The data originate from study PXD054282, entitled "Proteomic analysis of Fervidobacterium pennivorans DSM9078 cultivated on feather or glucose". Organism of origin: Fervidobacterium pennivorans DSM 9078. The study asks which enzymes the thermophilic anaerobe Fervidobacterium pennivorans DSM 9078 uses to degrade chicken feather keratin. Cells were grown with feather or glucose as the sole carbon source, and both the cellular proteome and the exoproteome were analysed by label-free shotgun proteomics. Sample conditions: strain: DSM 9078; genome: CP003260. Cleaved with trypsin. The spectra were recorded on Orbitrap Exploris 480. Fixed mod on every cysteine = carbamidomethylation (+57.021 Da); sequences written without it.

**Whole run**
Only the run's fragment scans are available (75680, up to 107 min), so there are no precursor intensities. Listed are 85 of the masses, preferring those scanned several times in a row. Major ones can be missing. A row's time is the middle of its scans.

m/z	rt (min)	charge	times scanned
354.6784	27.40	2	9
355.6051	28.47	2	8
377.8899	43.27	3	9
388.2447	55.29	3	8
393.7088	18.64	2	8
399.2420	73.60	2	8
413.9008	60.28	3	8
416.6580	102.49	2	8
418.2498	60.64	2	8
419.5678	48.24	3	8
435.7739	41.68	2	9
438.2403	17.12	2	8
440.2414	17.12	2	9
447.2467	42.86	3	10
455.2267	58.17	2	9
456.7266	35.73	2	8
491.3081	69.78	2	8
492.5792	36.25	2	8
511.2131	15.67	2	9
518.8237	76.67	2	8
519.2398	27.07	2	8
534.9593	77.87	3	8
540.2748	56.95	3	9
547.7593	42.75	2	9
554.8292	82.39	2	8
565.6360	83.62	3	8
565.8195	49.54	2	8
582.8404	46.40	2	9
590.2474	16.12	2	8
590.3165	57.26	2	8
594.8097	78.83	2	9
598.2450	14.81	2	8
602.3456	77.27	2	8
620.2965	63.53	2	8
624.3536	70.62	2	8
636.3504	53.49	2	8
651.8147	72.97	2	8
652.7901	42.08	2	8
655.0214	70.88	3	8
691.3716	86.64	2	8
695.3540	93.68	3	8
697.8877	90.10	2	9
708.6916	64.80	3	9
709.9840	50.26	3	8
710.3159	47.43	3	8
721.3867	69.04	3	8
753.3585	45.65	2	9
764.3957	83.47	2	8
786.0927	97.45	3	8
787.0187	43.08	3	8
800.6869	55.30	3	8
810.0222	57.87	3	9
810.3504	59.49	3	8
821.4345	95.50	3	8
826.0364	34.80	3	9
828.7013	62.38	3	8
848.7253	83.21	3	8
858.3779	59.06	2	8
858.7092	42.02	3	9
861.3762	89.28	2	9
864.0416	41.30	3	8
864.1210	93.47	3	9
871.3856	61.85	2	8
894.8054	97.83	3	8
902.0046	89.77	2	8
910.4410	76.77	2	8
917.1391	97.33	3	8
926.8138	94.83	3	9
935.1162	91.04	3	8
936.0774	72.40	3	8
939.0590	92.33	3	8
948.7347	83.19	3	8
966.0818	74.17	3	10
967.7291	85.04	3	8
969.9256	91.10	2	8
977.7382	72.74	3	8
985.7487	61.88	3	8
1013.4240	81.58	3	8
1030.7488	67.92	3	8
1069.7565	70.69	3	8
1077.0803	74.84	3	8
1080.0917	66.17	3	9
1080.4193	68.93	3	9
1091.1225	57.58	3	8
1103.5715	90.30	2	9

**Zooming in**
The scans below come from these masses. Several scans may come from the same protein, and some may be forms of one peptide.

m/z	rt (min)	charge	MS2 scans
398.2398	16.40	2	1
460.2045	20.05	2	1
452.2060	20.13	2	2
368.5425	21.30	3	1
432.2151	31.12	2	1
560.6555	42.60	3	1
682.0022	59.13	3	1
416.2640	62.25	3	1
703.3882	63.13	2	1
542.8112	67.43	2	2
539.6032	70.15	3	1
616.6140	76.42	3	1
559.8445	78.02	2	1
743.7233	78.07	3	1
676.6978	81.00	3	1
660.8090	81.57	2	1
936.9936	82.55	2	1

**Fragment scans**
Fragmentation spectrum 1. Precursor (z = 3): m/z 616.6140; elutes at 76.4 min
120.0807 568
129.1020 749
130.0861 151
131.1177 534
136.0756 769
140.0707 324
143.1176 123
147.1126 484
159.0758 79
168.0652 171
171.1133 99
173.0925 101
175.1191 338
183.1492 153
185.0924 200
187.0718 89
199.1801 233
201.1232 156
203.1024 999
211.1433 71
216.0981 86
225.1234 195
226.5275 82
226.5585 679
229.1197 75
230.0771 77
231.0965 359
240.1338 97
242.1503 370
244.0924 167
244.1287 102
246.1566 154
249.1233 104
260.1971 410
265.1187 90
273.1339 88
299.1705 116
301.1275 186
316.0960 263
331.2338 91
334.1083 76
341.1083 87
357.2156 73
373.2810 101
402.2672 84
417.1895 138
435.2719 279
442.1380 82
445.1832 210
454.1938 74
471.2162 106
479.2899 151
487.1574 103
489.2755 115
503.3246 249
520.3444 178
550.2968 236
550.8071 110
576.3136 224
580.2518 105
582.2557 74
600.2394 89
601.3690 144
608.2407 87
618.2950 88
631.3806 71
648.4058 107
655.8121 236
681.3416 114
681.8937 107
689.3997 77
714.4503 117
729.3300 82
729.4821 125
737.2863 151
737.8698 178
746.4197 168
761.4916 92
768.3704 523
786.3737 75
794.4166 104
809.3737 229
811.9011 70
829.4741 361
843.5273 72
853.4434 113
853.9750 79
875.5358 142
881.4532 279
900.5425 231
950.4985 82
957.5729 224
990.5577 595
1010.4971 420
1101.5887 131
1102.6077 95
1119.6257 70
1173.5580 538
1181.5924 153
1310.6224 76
Suggested sequence: TESGYHYEISMDFLR (secure)
Protein: Dehydrogenase (Ferpe_2053, H9UF06)
Peak identities: {"a2": 203.1024, "Imm-Y": 136.0756, "Imm-F": 120.0807, "y9": 1173.5580, "y6": 768.3704, "y8": 1010.4971, "b2": 231.0965, "y1": 175.1191, "y7": 881.4532, "y3": 435.2719, "int(SMD-H2O)": 316.0960, "y10^2": 655.8121, "y4": 550.2968, "y13^2": 809.3737, "int(SGYH)": 445.1832, "y5": 681.3416, "int(SMD)": 334.1083, "y10": 1310.6224}

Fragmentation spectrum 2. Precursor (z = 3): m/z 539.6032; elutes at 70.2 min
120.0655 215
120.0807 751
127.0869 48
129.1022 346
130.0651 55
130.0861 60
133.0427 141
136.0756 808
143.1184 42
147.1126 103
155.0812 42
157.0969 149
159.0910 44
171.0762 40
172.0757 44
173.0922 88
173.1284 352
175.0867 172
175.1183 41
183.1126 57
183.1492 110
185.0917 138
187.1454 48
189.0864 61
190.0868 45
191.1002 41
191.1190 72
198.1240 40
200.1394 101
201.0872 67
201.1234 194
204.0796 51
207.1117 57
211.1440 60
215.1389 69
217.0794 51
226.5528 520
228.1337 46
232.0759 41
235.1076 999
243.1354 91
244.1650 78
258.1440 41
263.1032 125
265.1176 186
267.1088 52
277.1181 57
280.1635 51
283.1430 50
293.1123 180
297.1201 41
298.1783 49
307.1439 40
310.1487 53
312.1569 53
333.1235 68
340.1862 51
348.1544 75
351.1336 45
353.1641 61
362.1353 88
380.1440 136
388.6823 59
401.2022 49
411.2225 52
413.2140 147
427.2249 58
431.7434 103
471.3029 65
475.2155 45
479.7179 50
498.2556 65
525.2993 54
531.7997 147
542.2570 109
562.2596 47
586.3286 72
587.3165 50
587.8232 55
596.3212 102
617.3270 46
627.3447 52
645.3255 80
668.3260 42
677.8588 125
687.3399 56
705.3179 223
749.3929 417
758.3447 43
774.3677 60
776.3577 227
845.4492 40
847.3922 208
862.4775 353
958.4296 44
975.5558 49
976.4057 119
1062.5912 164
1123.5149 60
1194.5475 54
Suggested sequence: DFYESIIYDRAPK (secure)
Protein: Dehydrogenase (Ferpe_2053, H9UF06)
Peak identities: {"a2": 235.1076, "Imm-Y": 136.0756, "Imm-F": 120.0807, "y6": 749.3929, "y7": 862.4775, "y1-H2O": 129.1022, "y9": 1062.5912, "y9^2": 531.7997, "int(YES)": 380.1440, "y11^2": 677.8588, "b2": 263.1032, "y7^2": 431.7434, "y1": 147.1126, "y10^2": 596.3212, "int(YES-H2O)": 362.1353, "y2": 244.1650, "y5": 586.3286, "y4": 471.3029, "y1-NH3": 130.0861, "y10-H2O^2 isotope": 587.8232, "y10-H2O^2": 587.3165, "y3-NH3": 298.1783, "y8": 975.5558, "y7-NH3": 845.4492}

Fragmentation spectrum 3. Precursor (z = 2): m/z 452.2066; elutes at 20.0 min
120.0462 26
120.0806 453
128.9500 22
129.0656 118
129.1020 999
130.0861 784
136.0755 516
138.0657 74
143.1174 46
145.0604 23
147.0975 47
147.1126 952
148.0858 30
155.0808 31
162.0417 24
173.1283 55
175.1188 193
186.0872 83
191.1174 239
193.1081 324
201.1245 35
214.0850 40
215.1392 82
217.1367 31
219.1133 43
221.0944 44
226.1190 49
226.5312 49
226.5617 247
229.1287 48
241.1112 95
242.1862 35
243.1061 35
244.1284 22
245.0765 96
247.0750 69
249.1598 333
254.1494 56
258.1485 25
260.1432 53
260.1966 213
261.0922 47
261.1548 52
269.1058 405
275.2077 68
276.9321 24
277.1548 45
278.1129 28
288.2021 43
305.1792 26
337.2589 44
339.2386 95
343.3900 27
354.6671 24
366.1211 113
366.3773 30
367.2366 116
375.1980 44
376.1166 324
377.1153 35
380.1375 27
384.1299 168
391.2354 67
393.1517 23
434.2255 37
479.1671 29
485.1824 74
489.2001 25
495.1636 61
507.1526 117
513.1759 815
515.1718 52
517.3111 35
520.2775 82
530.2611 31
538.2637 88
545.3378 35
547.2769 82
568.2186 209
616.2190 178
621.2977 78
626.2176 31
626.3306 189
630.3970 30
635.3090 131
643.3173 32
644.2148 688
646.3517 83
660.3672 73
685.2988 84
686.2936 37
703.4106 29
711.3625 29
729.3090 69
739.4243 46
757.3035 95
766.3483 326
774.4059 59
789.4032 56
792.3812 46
Suggested sequence: HMDEMIK (secure)
Protein: Dehydrogenase (Ferpe_2053, H9UF06)
Peak identities: {"y1-H2O": 129.1020, "y1": 147.1126, "b4": 513.1759, "y1-NH3": 130.0861, "b5": 644.2148, "b2": 269.1058, "y6": 766.3483, "int(MDE)": 376.1166, "y2": 260.1966, "a5": 616.2190, "b3": 384.1299, "y5": 635.3090, "b3-H2O": 366.1211, "b6": 757.3035, "a2": 241.1112, "y4": 520.2775, "a4": 485.1824, "a6": 729.3090, "y3": 391.2354, "b4-H2O": 495.1636, "y2-H2O": 242.1862, "int(DEMI)": 489.2001}

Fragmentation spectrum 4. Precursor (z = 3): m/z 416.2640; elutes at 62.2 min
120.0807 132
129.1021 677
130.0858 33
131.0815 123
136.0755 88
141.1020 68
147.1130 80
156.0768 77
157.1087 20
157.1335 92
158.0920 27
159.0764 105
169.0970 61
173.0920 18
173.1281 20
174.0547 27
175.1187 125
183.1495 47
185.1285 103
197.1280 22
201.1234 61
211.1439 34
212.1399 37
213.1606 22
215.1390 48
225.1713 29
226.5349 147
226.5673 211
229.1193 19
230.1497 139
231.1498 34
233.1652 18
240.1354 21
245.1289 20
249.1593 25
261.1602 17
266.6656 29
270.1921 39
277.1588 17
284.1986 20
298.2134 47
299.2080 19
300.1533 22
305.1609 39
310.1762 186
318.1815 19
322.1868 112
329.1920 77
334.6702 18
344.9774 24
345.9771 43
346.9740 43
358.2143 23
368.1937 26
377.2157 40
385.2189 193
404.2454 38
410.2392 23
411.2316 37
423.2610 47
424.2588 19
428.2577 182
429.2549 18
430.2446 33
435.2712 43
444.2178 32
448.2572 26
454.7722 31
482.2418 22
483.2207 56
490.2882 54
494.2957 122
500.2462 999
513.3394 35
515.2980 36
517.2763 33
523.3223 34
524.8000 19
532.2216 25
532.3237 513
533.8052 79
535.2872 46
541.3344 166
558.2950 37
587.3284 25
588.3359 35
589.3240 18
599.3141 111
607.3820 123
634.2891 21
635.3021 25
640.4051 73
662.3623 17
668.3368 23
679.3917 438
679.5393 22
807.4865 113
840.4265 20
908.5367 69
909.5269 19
Suggested sequence: KAVEIVLAIYK (secure)
Protein: Dehydrogenase (Ferpe_2053, H9UF06)
Peak identities: {"y1-H2O": 129.1021, "y2": 310.1762, "b5": 541.3344, "y5": 607.3820, "y4": 494.2957, "Imm-Y": 136.0755, "y1": 147.1130, "b6": 640.4051, "b3-H2O^2": 141.1020, "y3": 423.2610, "a5": 513.3394, "b5-H2O": 523.3223, "y1-NH3": 130.0858, "b4-H2O": 410.2392, "b3": 299.2080}

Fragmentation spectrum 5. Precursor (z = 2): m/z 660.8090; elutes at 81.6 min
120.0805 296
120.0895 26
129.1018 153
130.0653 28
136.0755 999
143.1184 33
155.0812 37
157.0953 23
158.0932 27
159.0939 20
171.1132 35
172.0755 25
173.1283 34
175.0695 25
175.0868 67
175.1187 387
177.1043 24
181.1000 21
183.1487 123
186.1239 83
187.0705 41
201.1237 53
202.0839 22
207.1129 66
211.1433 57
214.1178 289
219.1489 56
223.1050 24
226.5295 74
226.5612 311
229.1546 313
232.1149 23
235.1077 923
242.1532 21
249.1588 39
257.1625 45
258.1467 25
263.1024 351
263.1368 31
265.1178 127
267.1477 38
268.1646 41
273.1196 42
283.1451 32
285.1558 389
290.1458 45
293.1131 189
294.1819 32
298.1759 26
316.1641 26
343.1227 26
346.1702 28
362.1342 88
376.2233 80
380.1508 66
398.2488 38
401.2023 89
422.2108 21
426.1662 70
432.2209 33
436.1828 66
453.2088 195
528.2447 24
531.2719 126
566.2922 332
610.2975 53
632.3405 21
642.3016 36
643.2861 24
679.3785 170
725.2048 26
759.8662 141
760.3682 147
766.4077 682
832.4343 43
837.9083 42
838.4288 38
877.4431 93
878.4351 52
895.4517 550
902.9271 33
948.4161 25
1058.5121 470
Compared with scan 2, the neutral mass is about 296.18 Da lighter. Shared peaks include scan 2's b2. Shifted by that mass: scan 2's y4 to 175.1187 (y1 here), y5 to 290.1458 (y2 here), y6 to 453.2088 (y3 here), y7 to 566.2922 (y4 here), y8 to 679.3785 (y5 here).
Suggested sequence: DFYESIIYDR (secure)
Protein: Dehydrogenase (Ferpe_2053, H9UF06)
Peak identities: {"Imm-Y": 136.0755, "a2": 235.1077, "y6": 766.4077, "y7": 895.4517, "y8": 1058.5121, "y1": 175.1187, "b2": 263.1024, "y4": 566.2922, "Imm-F": 120.0805, "y3": 453.2088, "int(YE)": 293.1131, "y5": 679.3785, "int(YE-CO)": 265.1178, "y7-H2O": 877.4431, "b3": 426.1662, "y3-NH3": 436.1828, "int(SI)": 201.1237, "y2": 290.1458, "y2-NH3": 273.1196, "int(SI-CO)": 173.1283, "y1-NH3": 158.0932}

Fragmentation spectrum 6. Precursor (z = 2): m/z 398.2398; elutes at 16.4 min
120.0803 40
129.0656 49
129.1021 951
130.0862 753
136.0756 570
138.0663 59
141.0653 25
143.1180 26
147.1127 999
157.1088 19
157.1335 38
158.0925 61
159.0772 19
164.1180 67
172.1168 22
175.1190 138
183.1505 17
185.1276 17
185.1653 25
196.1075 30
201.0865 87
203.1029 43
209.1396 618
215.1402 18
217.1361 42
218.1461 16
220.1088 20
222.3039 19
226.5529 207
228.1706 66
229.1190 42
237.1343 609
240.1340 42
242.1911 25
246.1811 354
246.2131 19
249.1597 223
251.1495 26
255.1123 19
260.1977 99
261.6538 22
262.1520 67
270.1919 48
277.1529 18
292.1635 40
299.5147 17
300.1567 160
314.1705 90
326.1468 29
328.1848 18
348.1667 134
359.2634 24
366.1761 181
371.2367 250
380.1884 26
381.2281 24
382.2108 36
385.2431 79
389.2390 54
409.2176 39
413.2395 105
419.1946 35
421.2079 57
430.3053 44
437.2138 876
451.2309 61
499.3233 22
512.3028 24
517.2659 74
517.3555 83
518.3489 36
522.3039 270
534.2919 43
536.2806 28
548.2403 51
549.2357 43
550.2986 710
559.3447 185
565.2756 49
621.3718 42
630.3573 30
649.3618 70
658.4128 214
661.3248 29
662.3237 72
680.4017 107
Suggested sequence: HVEAIVK (secure)
Protein: Dehydrogenase (Ferpe_2053, H9UF06)
Peak identities: {"y1": 147.1127, "y1-H2O": 129.1021, "b4": 437.2138, "y1-NH3": 130.0862, "b5": 550.2986, "a2": 209.1396, "b2": 237.1343, "y2": 246.1811, "a5": 522.3039, "y6": 658.4128, "y5": 559.3447, "b3": 366.1761, "int(VEA)": 300.1567, "b3-H2O": 348.1667, "int(VEAI)": 413.2395, "int(EAI)": 314.1705, "int(EA)": 201.0865, "b6": 649.3618, "y2-H2O": 228.1706, "y4": 430.3053, "int(VE)": 229.1190, "a6": 621.3718, "a4": 409.2176, "int(AI-CO)": 157.1335, "y3": 359.2634, "int(AI)": 185.1276}

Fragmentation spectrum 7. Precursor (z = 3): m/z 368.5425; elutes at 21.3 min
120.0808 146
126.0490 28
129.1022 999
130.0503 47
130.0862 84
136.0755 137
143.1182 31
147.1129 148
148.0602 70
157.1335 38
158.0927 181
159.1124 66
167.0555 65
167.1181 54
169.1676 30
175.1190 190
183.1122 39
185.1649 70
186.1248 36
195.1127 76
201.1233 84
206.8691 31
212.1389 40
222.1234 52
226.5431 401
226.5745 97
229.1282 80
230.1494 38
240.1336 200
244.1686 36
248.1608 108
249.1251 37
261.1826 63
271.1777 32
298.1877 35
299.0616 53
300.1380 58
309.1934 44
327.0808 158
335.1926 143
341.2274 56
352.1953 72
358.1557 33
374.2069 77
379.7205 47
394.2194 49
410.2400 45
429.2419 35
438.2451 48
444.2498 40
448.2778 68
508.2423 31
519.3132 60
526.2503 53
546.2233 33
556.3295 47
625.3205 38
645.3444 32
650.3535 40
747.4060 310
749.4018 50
Suggested sequence: VEKPMALSTK (secure)
Protein: Dehydrogenase (Ferpe_2053, H9UF06)
Peak identities: {"y1-H2O": 129.1022, "y7": 747.4060, "y1": 147.1129, "y3": 335.1926, "y2": 248.1608, "a2": 201.1233, "y1-NH3": 130.0862, "y7^2": 374.2069, "y4": 448.2778, "y5": 519.3132, "int(PMA)": 300.1380, "y6": 650.3535, "y2-H2O": 230.1494}

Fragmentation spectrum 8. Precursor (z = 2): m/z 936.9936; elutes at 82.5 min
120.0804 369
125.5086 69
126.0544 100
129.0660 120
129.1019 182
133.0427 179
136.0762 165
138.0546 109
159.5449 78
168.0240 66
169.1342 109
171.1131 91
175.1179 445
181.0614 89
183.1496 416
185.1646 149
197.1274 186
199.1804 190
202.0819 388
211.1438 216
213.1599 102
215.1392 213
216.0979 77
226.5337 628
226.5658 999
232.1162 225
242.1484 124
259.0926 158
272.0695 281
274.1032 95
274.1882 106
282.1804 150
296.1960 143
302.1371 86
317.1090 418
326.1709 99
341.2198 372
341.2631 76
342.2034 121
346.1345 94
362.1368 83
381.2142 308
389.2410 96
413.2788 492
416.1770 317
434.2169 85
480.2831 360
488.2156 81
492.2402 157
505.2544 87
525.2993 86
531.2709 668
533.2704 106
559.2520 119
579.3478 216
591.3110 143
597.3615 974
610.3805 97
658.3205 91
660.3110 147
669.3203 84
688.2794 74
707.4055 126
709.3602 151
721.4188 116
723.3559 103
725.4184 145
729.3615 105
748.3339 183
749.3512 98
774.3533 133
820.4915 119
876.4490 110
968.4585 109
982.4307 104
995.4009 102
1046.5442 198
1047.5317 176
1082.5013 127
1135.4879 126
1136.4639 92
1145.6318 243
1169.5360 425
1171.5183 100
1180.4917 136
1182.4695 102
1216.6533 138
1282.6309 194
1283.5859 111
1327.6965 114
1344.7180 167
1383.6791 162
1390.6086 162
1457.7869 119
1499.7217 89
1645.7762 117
Suggested sequence: NSDVIQAVAVCDIVIEK (probable)
Protein: Dehydrogenase (Ferpe_2053, H9UF06)
Peak identities: {"b3": 317.1090, "b2": 202.0819, "b4": 416.1770, "y10": 1145.6318, "y9": 1046.5442, "y1-H2O": 129.1019, "Imm-C(cam)": 133.0427, "y12": 1344.7180, "y11": 1216.6533, "y13": 1457.7869, "y12-NH3": 1327.6965, "y7": 876.4490, "y3": 389.2410}

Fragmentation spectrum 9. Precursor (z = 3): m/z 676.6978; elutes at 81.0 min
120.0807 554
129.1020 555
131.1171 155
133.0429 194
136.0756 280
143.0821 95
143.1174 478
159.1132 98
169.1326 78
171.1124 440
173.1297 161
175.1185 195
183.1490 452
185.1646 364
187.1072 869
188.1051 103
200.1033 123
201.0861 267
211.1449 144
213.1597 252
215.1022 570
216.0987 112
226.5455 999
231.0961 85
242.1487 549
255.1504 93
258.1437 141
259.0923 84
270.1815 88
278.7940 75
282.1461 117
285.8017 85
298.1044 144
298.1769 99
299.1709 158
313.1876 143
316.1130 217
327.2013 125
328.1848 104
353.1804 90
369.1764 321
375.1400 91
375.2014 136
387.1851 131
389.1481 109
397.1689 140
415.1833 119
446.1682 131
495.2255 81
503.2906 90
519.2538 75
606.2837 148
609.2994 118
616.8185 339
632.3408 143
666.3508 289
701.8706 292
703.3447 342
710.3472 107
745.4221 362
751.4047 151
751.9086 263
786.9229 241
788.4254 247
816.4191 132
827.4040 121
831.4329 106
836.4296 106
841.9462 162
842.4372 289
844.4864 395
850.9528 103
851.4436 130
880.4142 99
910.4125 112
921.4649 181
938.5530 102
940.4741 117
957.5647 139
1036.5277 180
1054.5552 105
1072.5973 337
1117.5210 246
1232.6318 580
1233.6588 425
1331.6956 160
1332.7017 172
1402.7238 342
Suggested sequence: DVIQAVAVCDIVIEKAER (secure)
Protein: Dehydrogenase (Ferpe_2053, H9UF06)
Peak identities: {"a2": 187.1072, "y10": 1232.6318, "b2": 215.1022, "int(AVA)": 242.1487, "y7": 844.4864, "y6": 745.4221, "y12": 1402.7238, "y10^2": 616.8185, "y9": 1072.5973, "y12^2": 701.8706, "y11^2": 666.3508, "y15-NH3^2": 842.4372, "y13^2 isotope": 751.9086, "y14^2": 786.9229, "y1": 175.1185, "Imm-C(cam)": 133.0429, "y11 isotope": 1332.7017, "y15-H2O^2": 841.9462, "y11": 1331.6956, "int(QAV)": 299.1709, "y13^2": 751.4047, "y5": 632.3408, "int(IQA)": 313.1876, "y8": 957.5647, "y3": 375.2014, "int(AVCD)": 446.1682, "int(CDI)": 389.1481, "b3": 328.1848, "y15^2": 850.9528, "y3^2": 188.1051, "y4": 503.2906, "int(VAV)": 270.1815}

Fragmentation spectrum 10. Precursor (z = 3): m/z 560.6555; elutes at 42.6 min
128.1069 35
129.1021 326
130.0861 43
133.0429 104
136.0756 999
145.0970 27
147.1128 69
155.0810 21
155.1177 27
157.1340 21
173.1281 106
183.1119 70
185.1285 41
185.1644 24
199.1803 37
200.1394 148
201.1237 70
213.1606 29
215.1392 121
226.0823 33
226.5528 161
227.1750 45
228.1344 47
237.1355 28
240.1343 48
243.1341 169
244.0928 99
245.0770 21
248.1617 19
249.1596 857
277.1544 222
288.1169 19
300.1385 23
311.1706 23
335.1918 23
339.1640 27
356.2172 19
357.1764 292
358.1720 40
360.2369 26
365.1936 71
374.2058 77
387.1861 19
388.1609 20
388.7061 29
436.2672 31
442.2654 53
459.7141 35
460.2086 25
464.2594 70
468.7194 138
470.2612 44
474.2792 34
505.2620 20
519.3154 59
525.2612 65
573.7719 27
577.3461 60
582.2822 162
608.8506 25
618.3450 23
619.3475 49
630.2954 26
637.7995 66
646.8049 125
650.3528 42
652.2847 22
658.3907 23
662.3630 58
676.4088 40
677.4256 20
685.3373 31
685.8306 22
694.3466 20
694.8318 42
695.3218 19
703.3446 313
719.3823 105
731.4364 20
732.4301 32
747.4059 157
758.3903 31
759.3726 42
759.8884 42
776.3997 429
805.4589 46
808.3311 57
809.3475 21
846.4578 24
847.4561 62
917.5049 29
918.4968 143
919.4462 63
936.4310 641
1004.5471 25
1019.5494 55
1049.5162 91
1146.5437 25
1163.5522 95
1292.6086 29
Against scan 7, this peptide measures about 576.34 Da heavier. Shared peaks include scan 7's y1, y2, y3, y5, y6, y7 and y7^2.
Suggested sequence: AGVHVLVEKPMALSTK (probable)
Protein: Dehydrogenase (Ferpe_2053, H9UF06)
Peak identities: {"y1-H2O": 129.1021, "y7": 747.4059, "a3": 200.1394, "y7^2": 374.2058, "b4": 365.1936, "b5": 464.2594, "y1": 147.1128, "b6": 577.3461, "y5": 519.3154, "b3": 228.1344, "b8": 805.4589, "y1-NH3": 130.0861, "y6": 650.3528, "b7": 676.4088, "a5": 436.2672, "y9": 1004.5471, "y11^2": 608.8506, "y3": 335.1918, "y12^2": 658.3907, "y2": 248.1617}
Likely co-fragmented peptide: YILENICGGTSNGRK [z=3] - b2 277.1544, y3 360.2369, y4 474.2792, y6 662.3630, y7 719.3823, y8 776.3997, y9 936.4310, y10 1049.5162, y11 1163.5522, y12 1292.6086

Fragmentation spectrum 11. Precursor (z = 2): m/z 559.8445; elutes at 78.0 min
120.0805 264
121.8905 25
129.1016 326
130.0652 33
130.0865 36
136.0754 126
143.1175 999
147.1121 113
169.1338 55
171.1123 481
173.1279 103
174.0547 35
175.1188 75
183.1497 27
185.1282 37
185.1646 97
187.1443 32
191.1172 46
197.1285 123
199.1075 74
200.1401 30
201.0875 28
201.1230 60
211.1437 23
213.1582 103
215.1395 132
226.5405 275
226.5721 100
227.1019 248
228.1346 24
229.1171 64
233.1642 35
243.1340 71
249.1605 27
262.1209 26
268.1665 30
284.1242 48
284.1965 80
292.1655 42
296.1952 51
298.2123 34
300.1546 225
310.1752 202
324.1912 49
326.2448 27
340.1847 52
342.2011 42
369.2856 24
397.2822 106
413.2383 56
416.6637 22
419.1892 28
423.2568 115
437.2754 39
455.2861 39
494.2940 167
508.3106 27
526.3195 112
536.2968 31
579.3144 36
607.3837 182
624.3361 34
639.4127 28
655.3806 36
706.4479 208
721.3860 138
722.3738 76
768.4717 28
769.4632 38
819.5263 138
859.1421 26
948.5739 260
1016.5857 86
Against scan 4, this peptide measures about 128.10 Da lighter. Shared peaks include scan 4's y1, y2, y3, y4 and y5. Shifted by that mass: that scan's b3 to 171.1123 (b2 here), b5 to 413.2383 (b4 here).
Suggested sequence: AVEIVLAIYK (secure)
Protein: Dehydrogenase (Ferpe_2053, H9UF06)
Peak identities: {"a2": 143.1175, "b2": 171.1123, "y1-H2O": 129.1016, "y8": 948.5739, "b3": 300.1546, "y6": 706.4479, "y2": 310.1752, "y5": 607.3837, "y4": 494.2940, "y7": 819.5263, "int(EI-CO)": 215.1395, "Imm-Y": 136.0754, "y3": 423.2568, "y1": 147.1121, "int(IVLA)": 397.2822, "int(IV)": 213.1582, "int(IV-CO)": 185.1646, "int(VLA)": 284.1965, "int(EI)": 243.1340, "int(VE)": 229.1171, "int(VE-CO)": 201.1230, "b4": 413.2383, "int(VEI-H2O)": 324.1912, "y2-H2O": 292.1655, "int(VEI)": 342.2011, "int(EIVL)": 455.2861, "int(LA)": 185.1282, "y1-NH3": 130.0865, "int(LAI)": 298.2123, "int(IVL)": 326.2448}

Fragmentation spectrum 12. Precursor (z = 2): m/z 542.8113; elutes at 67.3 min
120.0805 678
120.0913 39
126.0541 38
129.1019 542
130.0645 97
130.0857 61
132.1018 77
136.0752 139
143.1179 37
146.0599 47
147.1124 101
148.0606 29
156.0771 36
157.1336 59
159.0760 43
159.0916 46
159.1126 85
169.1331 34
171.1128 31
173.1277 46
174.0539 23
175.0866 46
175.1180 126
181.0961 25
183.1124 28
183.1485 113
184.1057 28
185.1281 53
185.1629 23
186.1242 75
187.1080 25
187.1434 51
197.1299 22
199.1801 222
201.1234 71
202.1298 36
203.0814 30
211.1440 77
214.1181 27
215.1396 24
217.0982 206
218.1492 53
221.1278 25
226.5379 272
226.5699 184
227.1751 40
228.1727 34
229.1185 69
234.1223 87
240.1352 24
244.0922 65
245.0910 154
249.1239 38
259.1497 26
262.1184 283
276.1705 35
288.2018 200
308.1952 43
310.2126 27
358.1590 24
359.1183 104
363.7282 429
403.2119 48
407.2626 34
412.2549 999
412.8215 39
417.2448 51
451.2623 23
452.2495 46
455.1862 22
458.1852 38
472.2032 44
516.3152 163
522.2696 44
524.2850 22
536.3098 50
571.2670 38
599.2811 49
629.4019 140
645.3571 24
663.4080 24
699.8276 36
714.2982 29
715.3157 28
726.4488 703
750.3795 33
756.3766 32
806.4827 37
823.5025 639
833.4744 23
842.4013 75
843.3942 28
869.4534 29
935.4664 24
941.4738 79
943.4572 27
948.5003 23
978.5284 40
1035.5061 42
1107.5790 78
Suggested sequence: FNPPIVELR (secure)
Protein: Dehydrogenase (Ferpe_2053, H9UF06)
Peak identities: {"y7^2": 412.2549, "y6": 726.4488, "Imm-F": 120.0805, "y7": 823.5025, "y6^2": 363.7282, "b2": 262.1184, "y2": 288.2018, "y4": 516.3152, "b2-NH3": 245.0910, "y5": 629.4019, "y1": 175.1180, "int(PI-CO)": 183.1485, "a2": 234.1223, "int(PI)": 211.1440, "int(VE-CO)": 201.1234, "int(VE)": 229.1185, "y3": 417.2448, "int(PPIVE)": 536.3098, "int(PPI)": 308.1952, "y7-NH3": 806.4827, "int(PPIV)": 407.2626, "int(PIV)": 310.2126}

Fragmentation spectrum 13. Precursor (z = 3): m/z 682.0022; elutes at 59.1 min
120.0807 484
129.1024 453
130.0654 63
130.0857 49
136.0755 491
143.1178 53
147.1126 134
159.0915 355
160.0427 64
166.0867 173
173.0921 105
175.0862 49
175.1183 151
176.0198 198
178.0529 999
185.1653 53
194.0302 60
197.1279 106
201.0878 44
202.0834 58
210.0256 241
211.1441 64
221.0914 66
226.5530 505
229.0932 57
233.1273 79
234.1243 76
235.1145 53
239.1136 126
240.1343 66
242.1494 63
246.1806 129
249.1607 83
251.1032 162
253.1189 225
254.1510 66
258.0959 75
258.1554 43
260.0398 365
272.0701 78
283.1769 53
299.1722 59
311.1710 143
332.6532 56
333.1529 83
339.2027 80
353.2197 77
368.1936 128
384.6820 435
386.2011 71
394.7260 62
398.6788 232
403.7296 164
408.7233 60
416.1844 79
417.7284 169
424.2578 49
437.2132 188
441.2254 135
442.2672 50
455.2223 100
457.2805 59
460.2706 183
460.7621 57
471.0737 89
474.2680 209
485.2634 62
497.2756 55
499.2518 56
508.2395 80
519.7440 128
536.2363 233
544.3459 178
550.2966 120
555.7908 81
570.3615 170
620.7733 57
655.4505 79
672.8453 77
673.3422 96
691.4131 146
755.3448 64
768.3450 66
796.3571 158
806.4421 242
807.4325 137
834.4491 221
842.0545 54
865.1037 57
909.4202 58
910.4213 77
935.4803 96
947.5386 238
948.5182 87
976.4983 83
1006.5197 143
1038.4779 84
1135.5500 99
Suggested sequence: NFHHPYIEAEDFGGAIVK (secure)
Protein: Dehydrogenase (Ferpe_2053, H9UF06)
Peak identities: {"Imm-Y": 136.0755, "Imm-F": 120.0807, "y1-H2O": 129.1024, "y8": 806.4421, "b4": 536.2363, "b6^2": 398.6788, "y6": 544.3459, "y8^2": 403.7296, "b6": 796.3571, "y7": 691.4131, "y10": 1006.5197, "y1": 147.1126, "y2": 246.1806, "b8^2": 519.7440, "b7^2": 455.2223, "y11": 1135.5500, "y9": 935.4803, "b8": 1038.4779, "int(FGGA)": 333.1529, "a4": 508.2395, "a2": 234.1243, "int(GAI)": 242.1494, "int(GGAI)": 299.1722, "y1-NH3": 130.0857}

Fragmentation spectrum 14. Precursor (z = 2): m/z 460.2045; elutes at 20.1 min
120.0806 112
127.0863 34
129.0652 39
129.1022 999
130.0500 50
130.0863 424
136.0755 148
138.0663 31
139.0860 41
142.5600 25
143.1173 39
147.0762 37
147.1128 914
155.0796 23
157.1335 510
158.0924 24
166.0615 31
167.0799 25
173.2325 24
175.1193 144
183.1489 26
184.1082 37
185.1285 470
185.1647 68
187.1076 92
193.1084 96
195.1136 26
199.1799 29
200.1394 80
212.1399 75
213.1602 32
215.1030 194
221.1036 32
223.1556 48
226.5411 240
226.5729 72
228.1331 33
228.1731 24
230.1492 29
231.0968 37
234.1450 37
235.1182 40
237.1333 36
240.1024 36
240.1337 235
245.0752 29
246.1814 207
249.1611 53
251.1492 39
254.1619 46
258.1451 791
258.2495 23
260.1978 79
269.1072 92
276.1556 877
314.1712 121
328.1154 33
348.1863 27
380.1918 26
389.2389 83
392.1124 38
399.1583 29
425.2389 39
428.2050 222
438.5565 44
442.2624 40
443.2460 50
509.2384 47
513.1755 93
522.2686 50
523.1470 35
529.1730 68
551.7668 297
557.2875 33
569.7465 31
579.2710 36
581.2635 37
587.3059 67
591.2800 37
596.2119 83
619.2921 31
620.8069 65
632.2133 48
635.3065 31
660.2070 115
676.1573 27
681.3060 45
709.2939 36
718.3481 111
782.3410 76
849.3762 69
Relative to scan 3, this peptide measures about 16.00 Da heavier. The peaks in common include scan 3's b2, b4, y1 and y2. Shifted by that mass: scan 3's b5 to 660.2070, y6 to 782.3410.
Suggested sequence: HMDEM(+15.99)IK (probable) or HM(+15.99)DEMIK (outside chance)
Protein: Dehydrogenase (Ferpe_2053, H9UF06)
Peak identities, assuming the first: {"y1-H2O": 129.1022, "y1": 147.1128, "y1-NH3": 130.0863, "precursor-CH4SO^2": 428.2050, "b5": 660.2070, "y6-CH4SO": 718.3481, "b4": 513.1755, "b2": 269.1072, "b5-CH4SO": 596.2119, "y2": 260.1978, "y6": 782.3410, "y5-CH4SO": 587.3059, "a5": 632.2133, "b6-CH4SO": 709.2939}

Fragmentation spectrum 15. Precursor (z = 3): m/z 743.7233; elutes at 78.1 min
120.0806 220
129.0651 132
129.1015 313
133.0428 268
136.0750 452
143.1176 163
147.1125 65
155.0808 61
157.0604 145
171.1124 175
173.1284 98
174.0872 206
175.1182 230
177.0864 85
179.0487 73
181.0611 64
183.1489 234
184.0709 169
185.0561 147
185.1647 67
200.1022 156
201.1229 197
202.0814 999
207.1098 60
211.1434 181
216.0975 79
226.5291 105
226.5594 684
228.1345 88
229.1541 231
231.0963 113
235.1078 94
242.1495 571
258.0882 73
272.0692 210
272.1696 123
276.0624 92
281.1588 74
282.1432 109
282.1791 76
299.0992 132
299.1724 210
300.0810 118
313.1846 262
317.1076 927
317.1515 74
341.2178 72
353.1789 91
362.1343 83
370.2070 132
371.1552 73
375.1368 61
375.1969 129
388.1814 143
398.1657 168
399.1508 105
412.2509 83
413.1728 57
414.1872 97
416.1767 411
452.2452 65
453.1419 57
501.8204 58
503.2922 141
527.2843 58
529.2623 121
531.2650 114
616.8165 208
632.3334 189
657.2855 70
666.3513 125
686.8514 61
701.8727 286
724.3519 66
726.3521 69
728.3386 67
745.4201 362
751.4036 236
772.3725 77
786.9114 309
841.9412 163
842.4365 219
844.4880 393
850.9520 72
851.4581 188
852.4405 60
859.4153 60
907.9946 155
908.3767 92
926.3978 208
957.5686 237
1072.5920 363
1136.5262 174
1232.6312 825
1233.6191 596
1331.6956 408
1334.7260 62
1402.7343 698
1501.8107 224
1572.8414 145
Against scan 9, this peptide measures about 201.08 Da heavier. Recurring here: scan 9's y10, y10^2, y11, y11^2, y12, y12^2, y13^2 and y15^2. Moved by the same mass: that scan's b2 to 416.1767 (b4 here), b3 to 529.2623 (b5 here).
Suggested sequence: NSDVIQAVAVCDIVIEKAER (secure)
Protein: Dehydrogenase (Ferpe_2053, H9UF06)
Peak identities: {"b2": 202.0814, "b3": 317.1076, "y10": 1232.6312, "y12": 1402.7343, "int(IQ)": 242.1495, "b4": 416.1767, "y11": 1331.6956, "y7": 844.4880, "y9": 1072.5920, "y6": 745.4201, "y12^2": 701.8727, "Imm-C(cam)": 133.0428, "int(IQA)": 313.1846, "y8": 957.5686, "y13^2": 751.4036, "y1": 175.1182, "y13": 1501.8107, "y15-NH3^2": 842.4365, "int(QAV)": 299.1724, "y10^2": 616.8165, "a2": 174.0872, "y5": 632.3334, "int(AV)": 171.1124, "b2-H2O": 184.0709, "b4-H2O": 398.1657, "int(AV-CO)": 143.1176, "y15-H2O^2": 841.9412, "int(QA)": 200.1022, "b2-NH3": 185.0561, "y14": 1572.8414, "a4": 388.1814, "y4": 503.2922, "int(QAVA)": 370.2070, "b3-H2O": 299.0992, "y3": 375.1969, "y11^2": 666.3513, "b5": 529.2623, "b3-NH3": 300.0810, "b4-NH3": 399.1508, "int(CD)": 276.0624, "int(VIQA)": 412.2509, "y15^2": 850.9520, "int(VIQ)": 341.2178}

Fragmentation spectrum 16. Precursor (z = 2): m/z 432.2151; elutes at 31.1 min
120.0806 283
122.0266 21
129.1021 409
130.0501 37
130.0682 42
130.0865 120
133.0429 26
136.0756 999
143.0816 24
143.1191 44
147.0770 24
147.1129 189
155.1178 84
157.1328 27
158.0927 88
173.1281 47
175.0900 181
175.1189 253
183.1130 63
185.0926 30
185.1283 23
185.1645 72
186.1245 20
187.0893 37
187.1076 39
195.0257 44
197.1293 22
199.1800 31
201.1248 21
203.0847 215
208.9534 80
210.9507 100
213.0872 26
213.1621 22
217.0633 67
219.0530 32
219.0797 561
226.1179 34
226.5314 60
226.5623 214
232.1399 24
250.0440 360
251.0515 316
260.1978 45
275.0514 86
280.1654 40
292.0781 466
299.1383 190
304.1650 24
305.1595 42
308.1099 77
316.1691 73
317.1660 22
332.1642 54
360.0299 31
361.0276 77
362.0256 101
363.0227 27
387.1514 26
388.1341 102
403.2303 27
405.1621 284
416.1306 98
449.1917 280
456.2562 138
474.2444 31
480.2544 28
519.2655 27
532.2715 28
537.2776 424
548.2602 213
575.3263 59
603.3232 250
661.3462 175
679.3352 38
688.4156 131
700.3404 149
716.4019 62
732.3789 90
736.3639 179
Suggested sequence: MALVGCGR (secure)
Protein: Dehydrogenase (Ferpe_2053, H9UF06)
Peak identities: {"y4": 449.1917, "y1": 175.1189, "b2": 203.0847, "y5": 548.2602, "a2": 175.0900, "y6": 661.3462, "y7": 732.3789, "y1-NH3": 158.0927, "b3": 316.1691, "Imm-C(cam)": 133.0429, "y2": 232.1399}

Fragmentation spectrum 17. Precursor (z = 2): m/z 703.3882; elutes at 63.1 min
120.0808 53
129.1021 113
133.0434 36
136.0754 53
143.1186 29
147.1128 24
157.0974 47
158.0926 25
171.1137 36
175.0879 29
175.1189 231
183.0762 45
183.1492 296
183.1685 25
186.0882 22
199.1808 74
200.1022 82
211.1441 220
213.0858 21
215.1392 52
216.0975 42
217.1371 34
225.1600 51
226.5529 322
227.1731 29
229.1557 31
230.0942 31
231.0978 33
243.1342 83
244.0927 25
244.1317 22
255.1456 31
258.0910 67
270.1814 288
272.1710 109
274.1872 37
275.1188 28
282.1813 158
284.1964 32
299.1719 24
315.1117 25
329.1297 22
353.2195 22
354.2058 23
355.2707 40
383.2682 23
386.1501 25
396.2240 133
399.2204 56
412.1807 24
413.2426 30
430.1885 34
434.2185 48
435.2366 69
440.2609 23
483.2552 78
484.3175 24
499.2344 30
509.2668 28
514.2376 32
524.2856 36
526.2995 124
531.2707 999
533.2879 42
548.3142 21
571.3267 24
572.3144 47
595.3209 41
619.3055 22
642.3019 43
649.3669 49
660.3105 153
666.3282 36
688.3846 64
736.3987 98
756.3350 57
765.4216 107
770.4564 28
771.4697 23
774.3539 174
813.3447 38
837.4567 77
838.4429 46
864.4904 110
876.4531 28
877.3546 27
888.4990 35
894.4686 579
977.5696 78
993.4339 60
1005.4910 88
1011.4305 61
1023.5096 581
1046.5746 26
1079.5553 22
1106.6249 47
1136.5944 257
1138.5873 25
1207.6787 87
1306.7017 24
Suggested sequence: VGIIEGTSTIYPR (secure)
Protein: Dehydrogenase (Ferpe_2053, H9UF06)
Peak identities: {"y9": 1023.5096, "y8": 894.4686, "b3": 270.1814, "y10": 1136.5944, "y1": 175.1189, "a2": 129.1021, "y2": 272.1710, "y6": 736.3987, "y9-H2O": 1005.4910, "y3": 435.2366, "Imm-Y": 136.0754, "y5": 649.3669, "b2": 157.0974, "a4": 355.2707, "int(GII)": 284.1964, "y2-NH3": 255.1456, "int(GIIE)": 413.2426, "y8-H2O": 876.4531, "y1-NH3": 158.0926, "y12": 1306.7017, "b4": 383.2682, "y4": 548.3142}

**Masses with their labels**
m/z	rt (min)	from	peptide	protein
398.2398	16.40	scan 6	HVEAIVK	Dehydrogenase (H9UF06)
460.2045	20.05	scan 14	HMDEM(+15.99)IK (site uncertain)	Dehydrogenase (H9UF06)
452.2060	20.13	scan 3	HMDEMIK	Dehydrogenase (H9UF06)
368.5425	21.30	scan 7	VEKPMALSTK	Dehydrogenase (H9UF06)
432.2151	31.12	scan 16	MALVGCGR	Dehydrogenase (H9UF06)
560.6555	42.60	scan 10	AGVHVLVEKPMALSTK	Dehydrogenase (H9UF06)
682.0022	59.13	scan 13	NFHHPYIEAEDFGGAIVK	Dehydrogenase (H9UF06)
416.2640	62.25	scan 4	KAVEIVLAIYK	Dehydrogenase (H9UF06)
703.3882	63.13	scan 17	VGIIEGTSTIYPR	Dehydrogenase (H9UF06)
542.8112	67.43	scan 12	FNPPIVELR	Dehydrogenase (H9UF06)
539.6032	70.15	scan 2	DFYESIIYDRAPK	Dehydrogenase (H9UF06)
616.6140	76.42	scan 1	TESGYHYEISMDFLR	Dehydrogenase (H9UF06)
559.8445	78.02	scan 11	AVEIVLAIYK	Dehydrogenase (H9UF06)
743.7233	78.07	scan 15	NSDVIQAVAVCDIVIEKAER	Dehydrogenase (H9UF06)
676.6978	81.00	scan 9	DVIQAVAVCDIVIEKAER	Dehydrogenase (H9UF06)
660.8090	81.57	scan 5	DFYESIIYDR	Dehydrogenase (H9UF06)
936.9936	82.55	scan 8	NSDVIQAVAVCDIVIEK	Dehydrogenase (H9UF06)

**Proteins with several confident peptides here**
- Scans 1, 2, 3, 4, 5, 6, 7, 8, 9, 10, 11, 12, 13, 14, 15, 16 and 17: 16 peptides of Dehydrogenase (Ferpe_2053, H9UF06). These scans cover residues 8-15, 21-47, 82-119, 136-144, 215-232, 238-250, 308-320 and 328-338 of its 368 residues.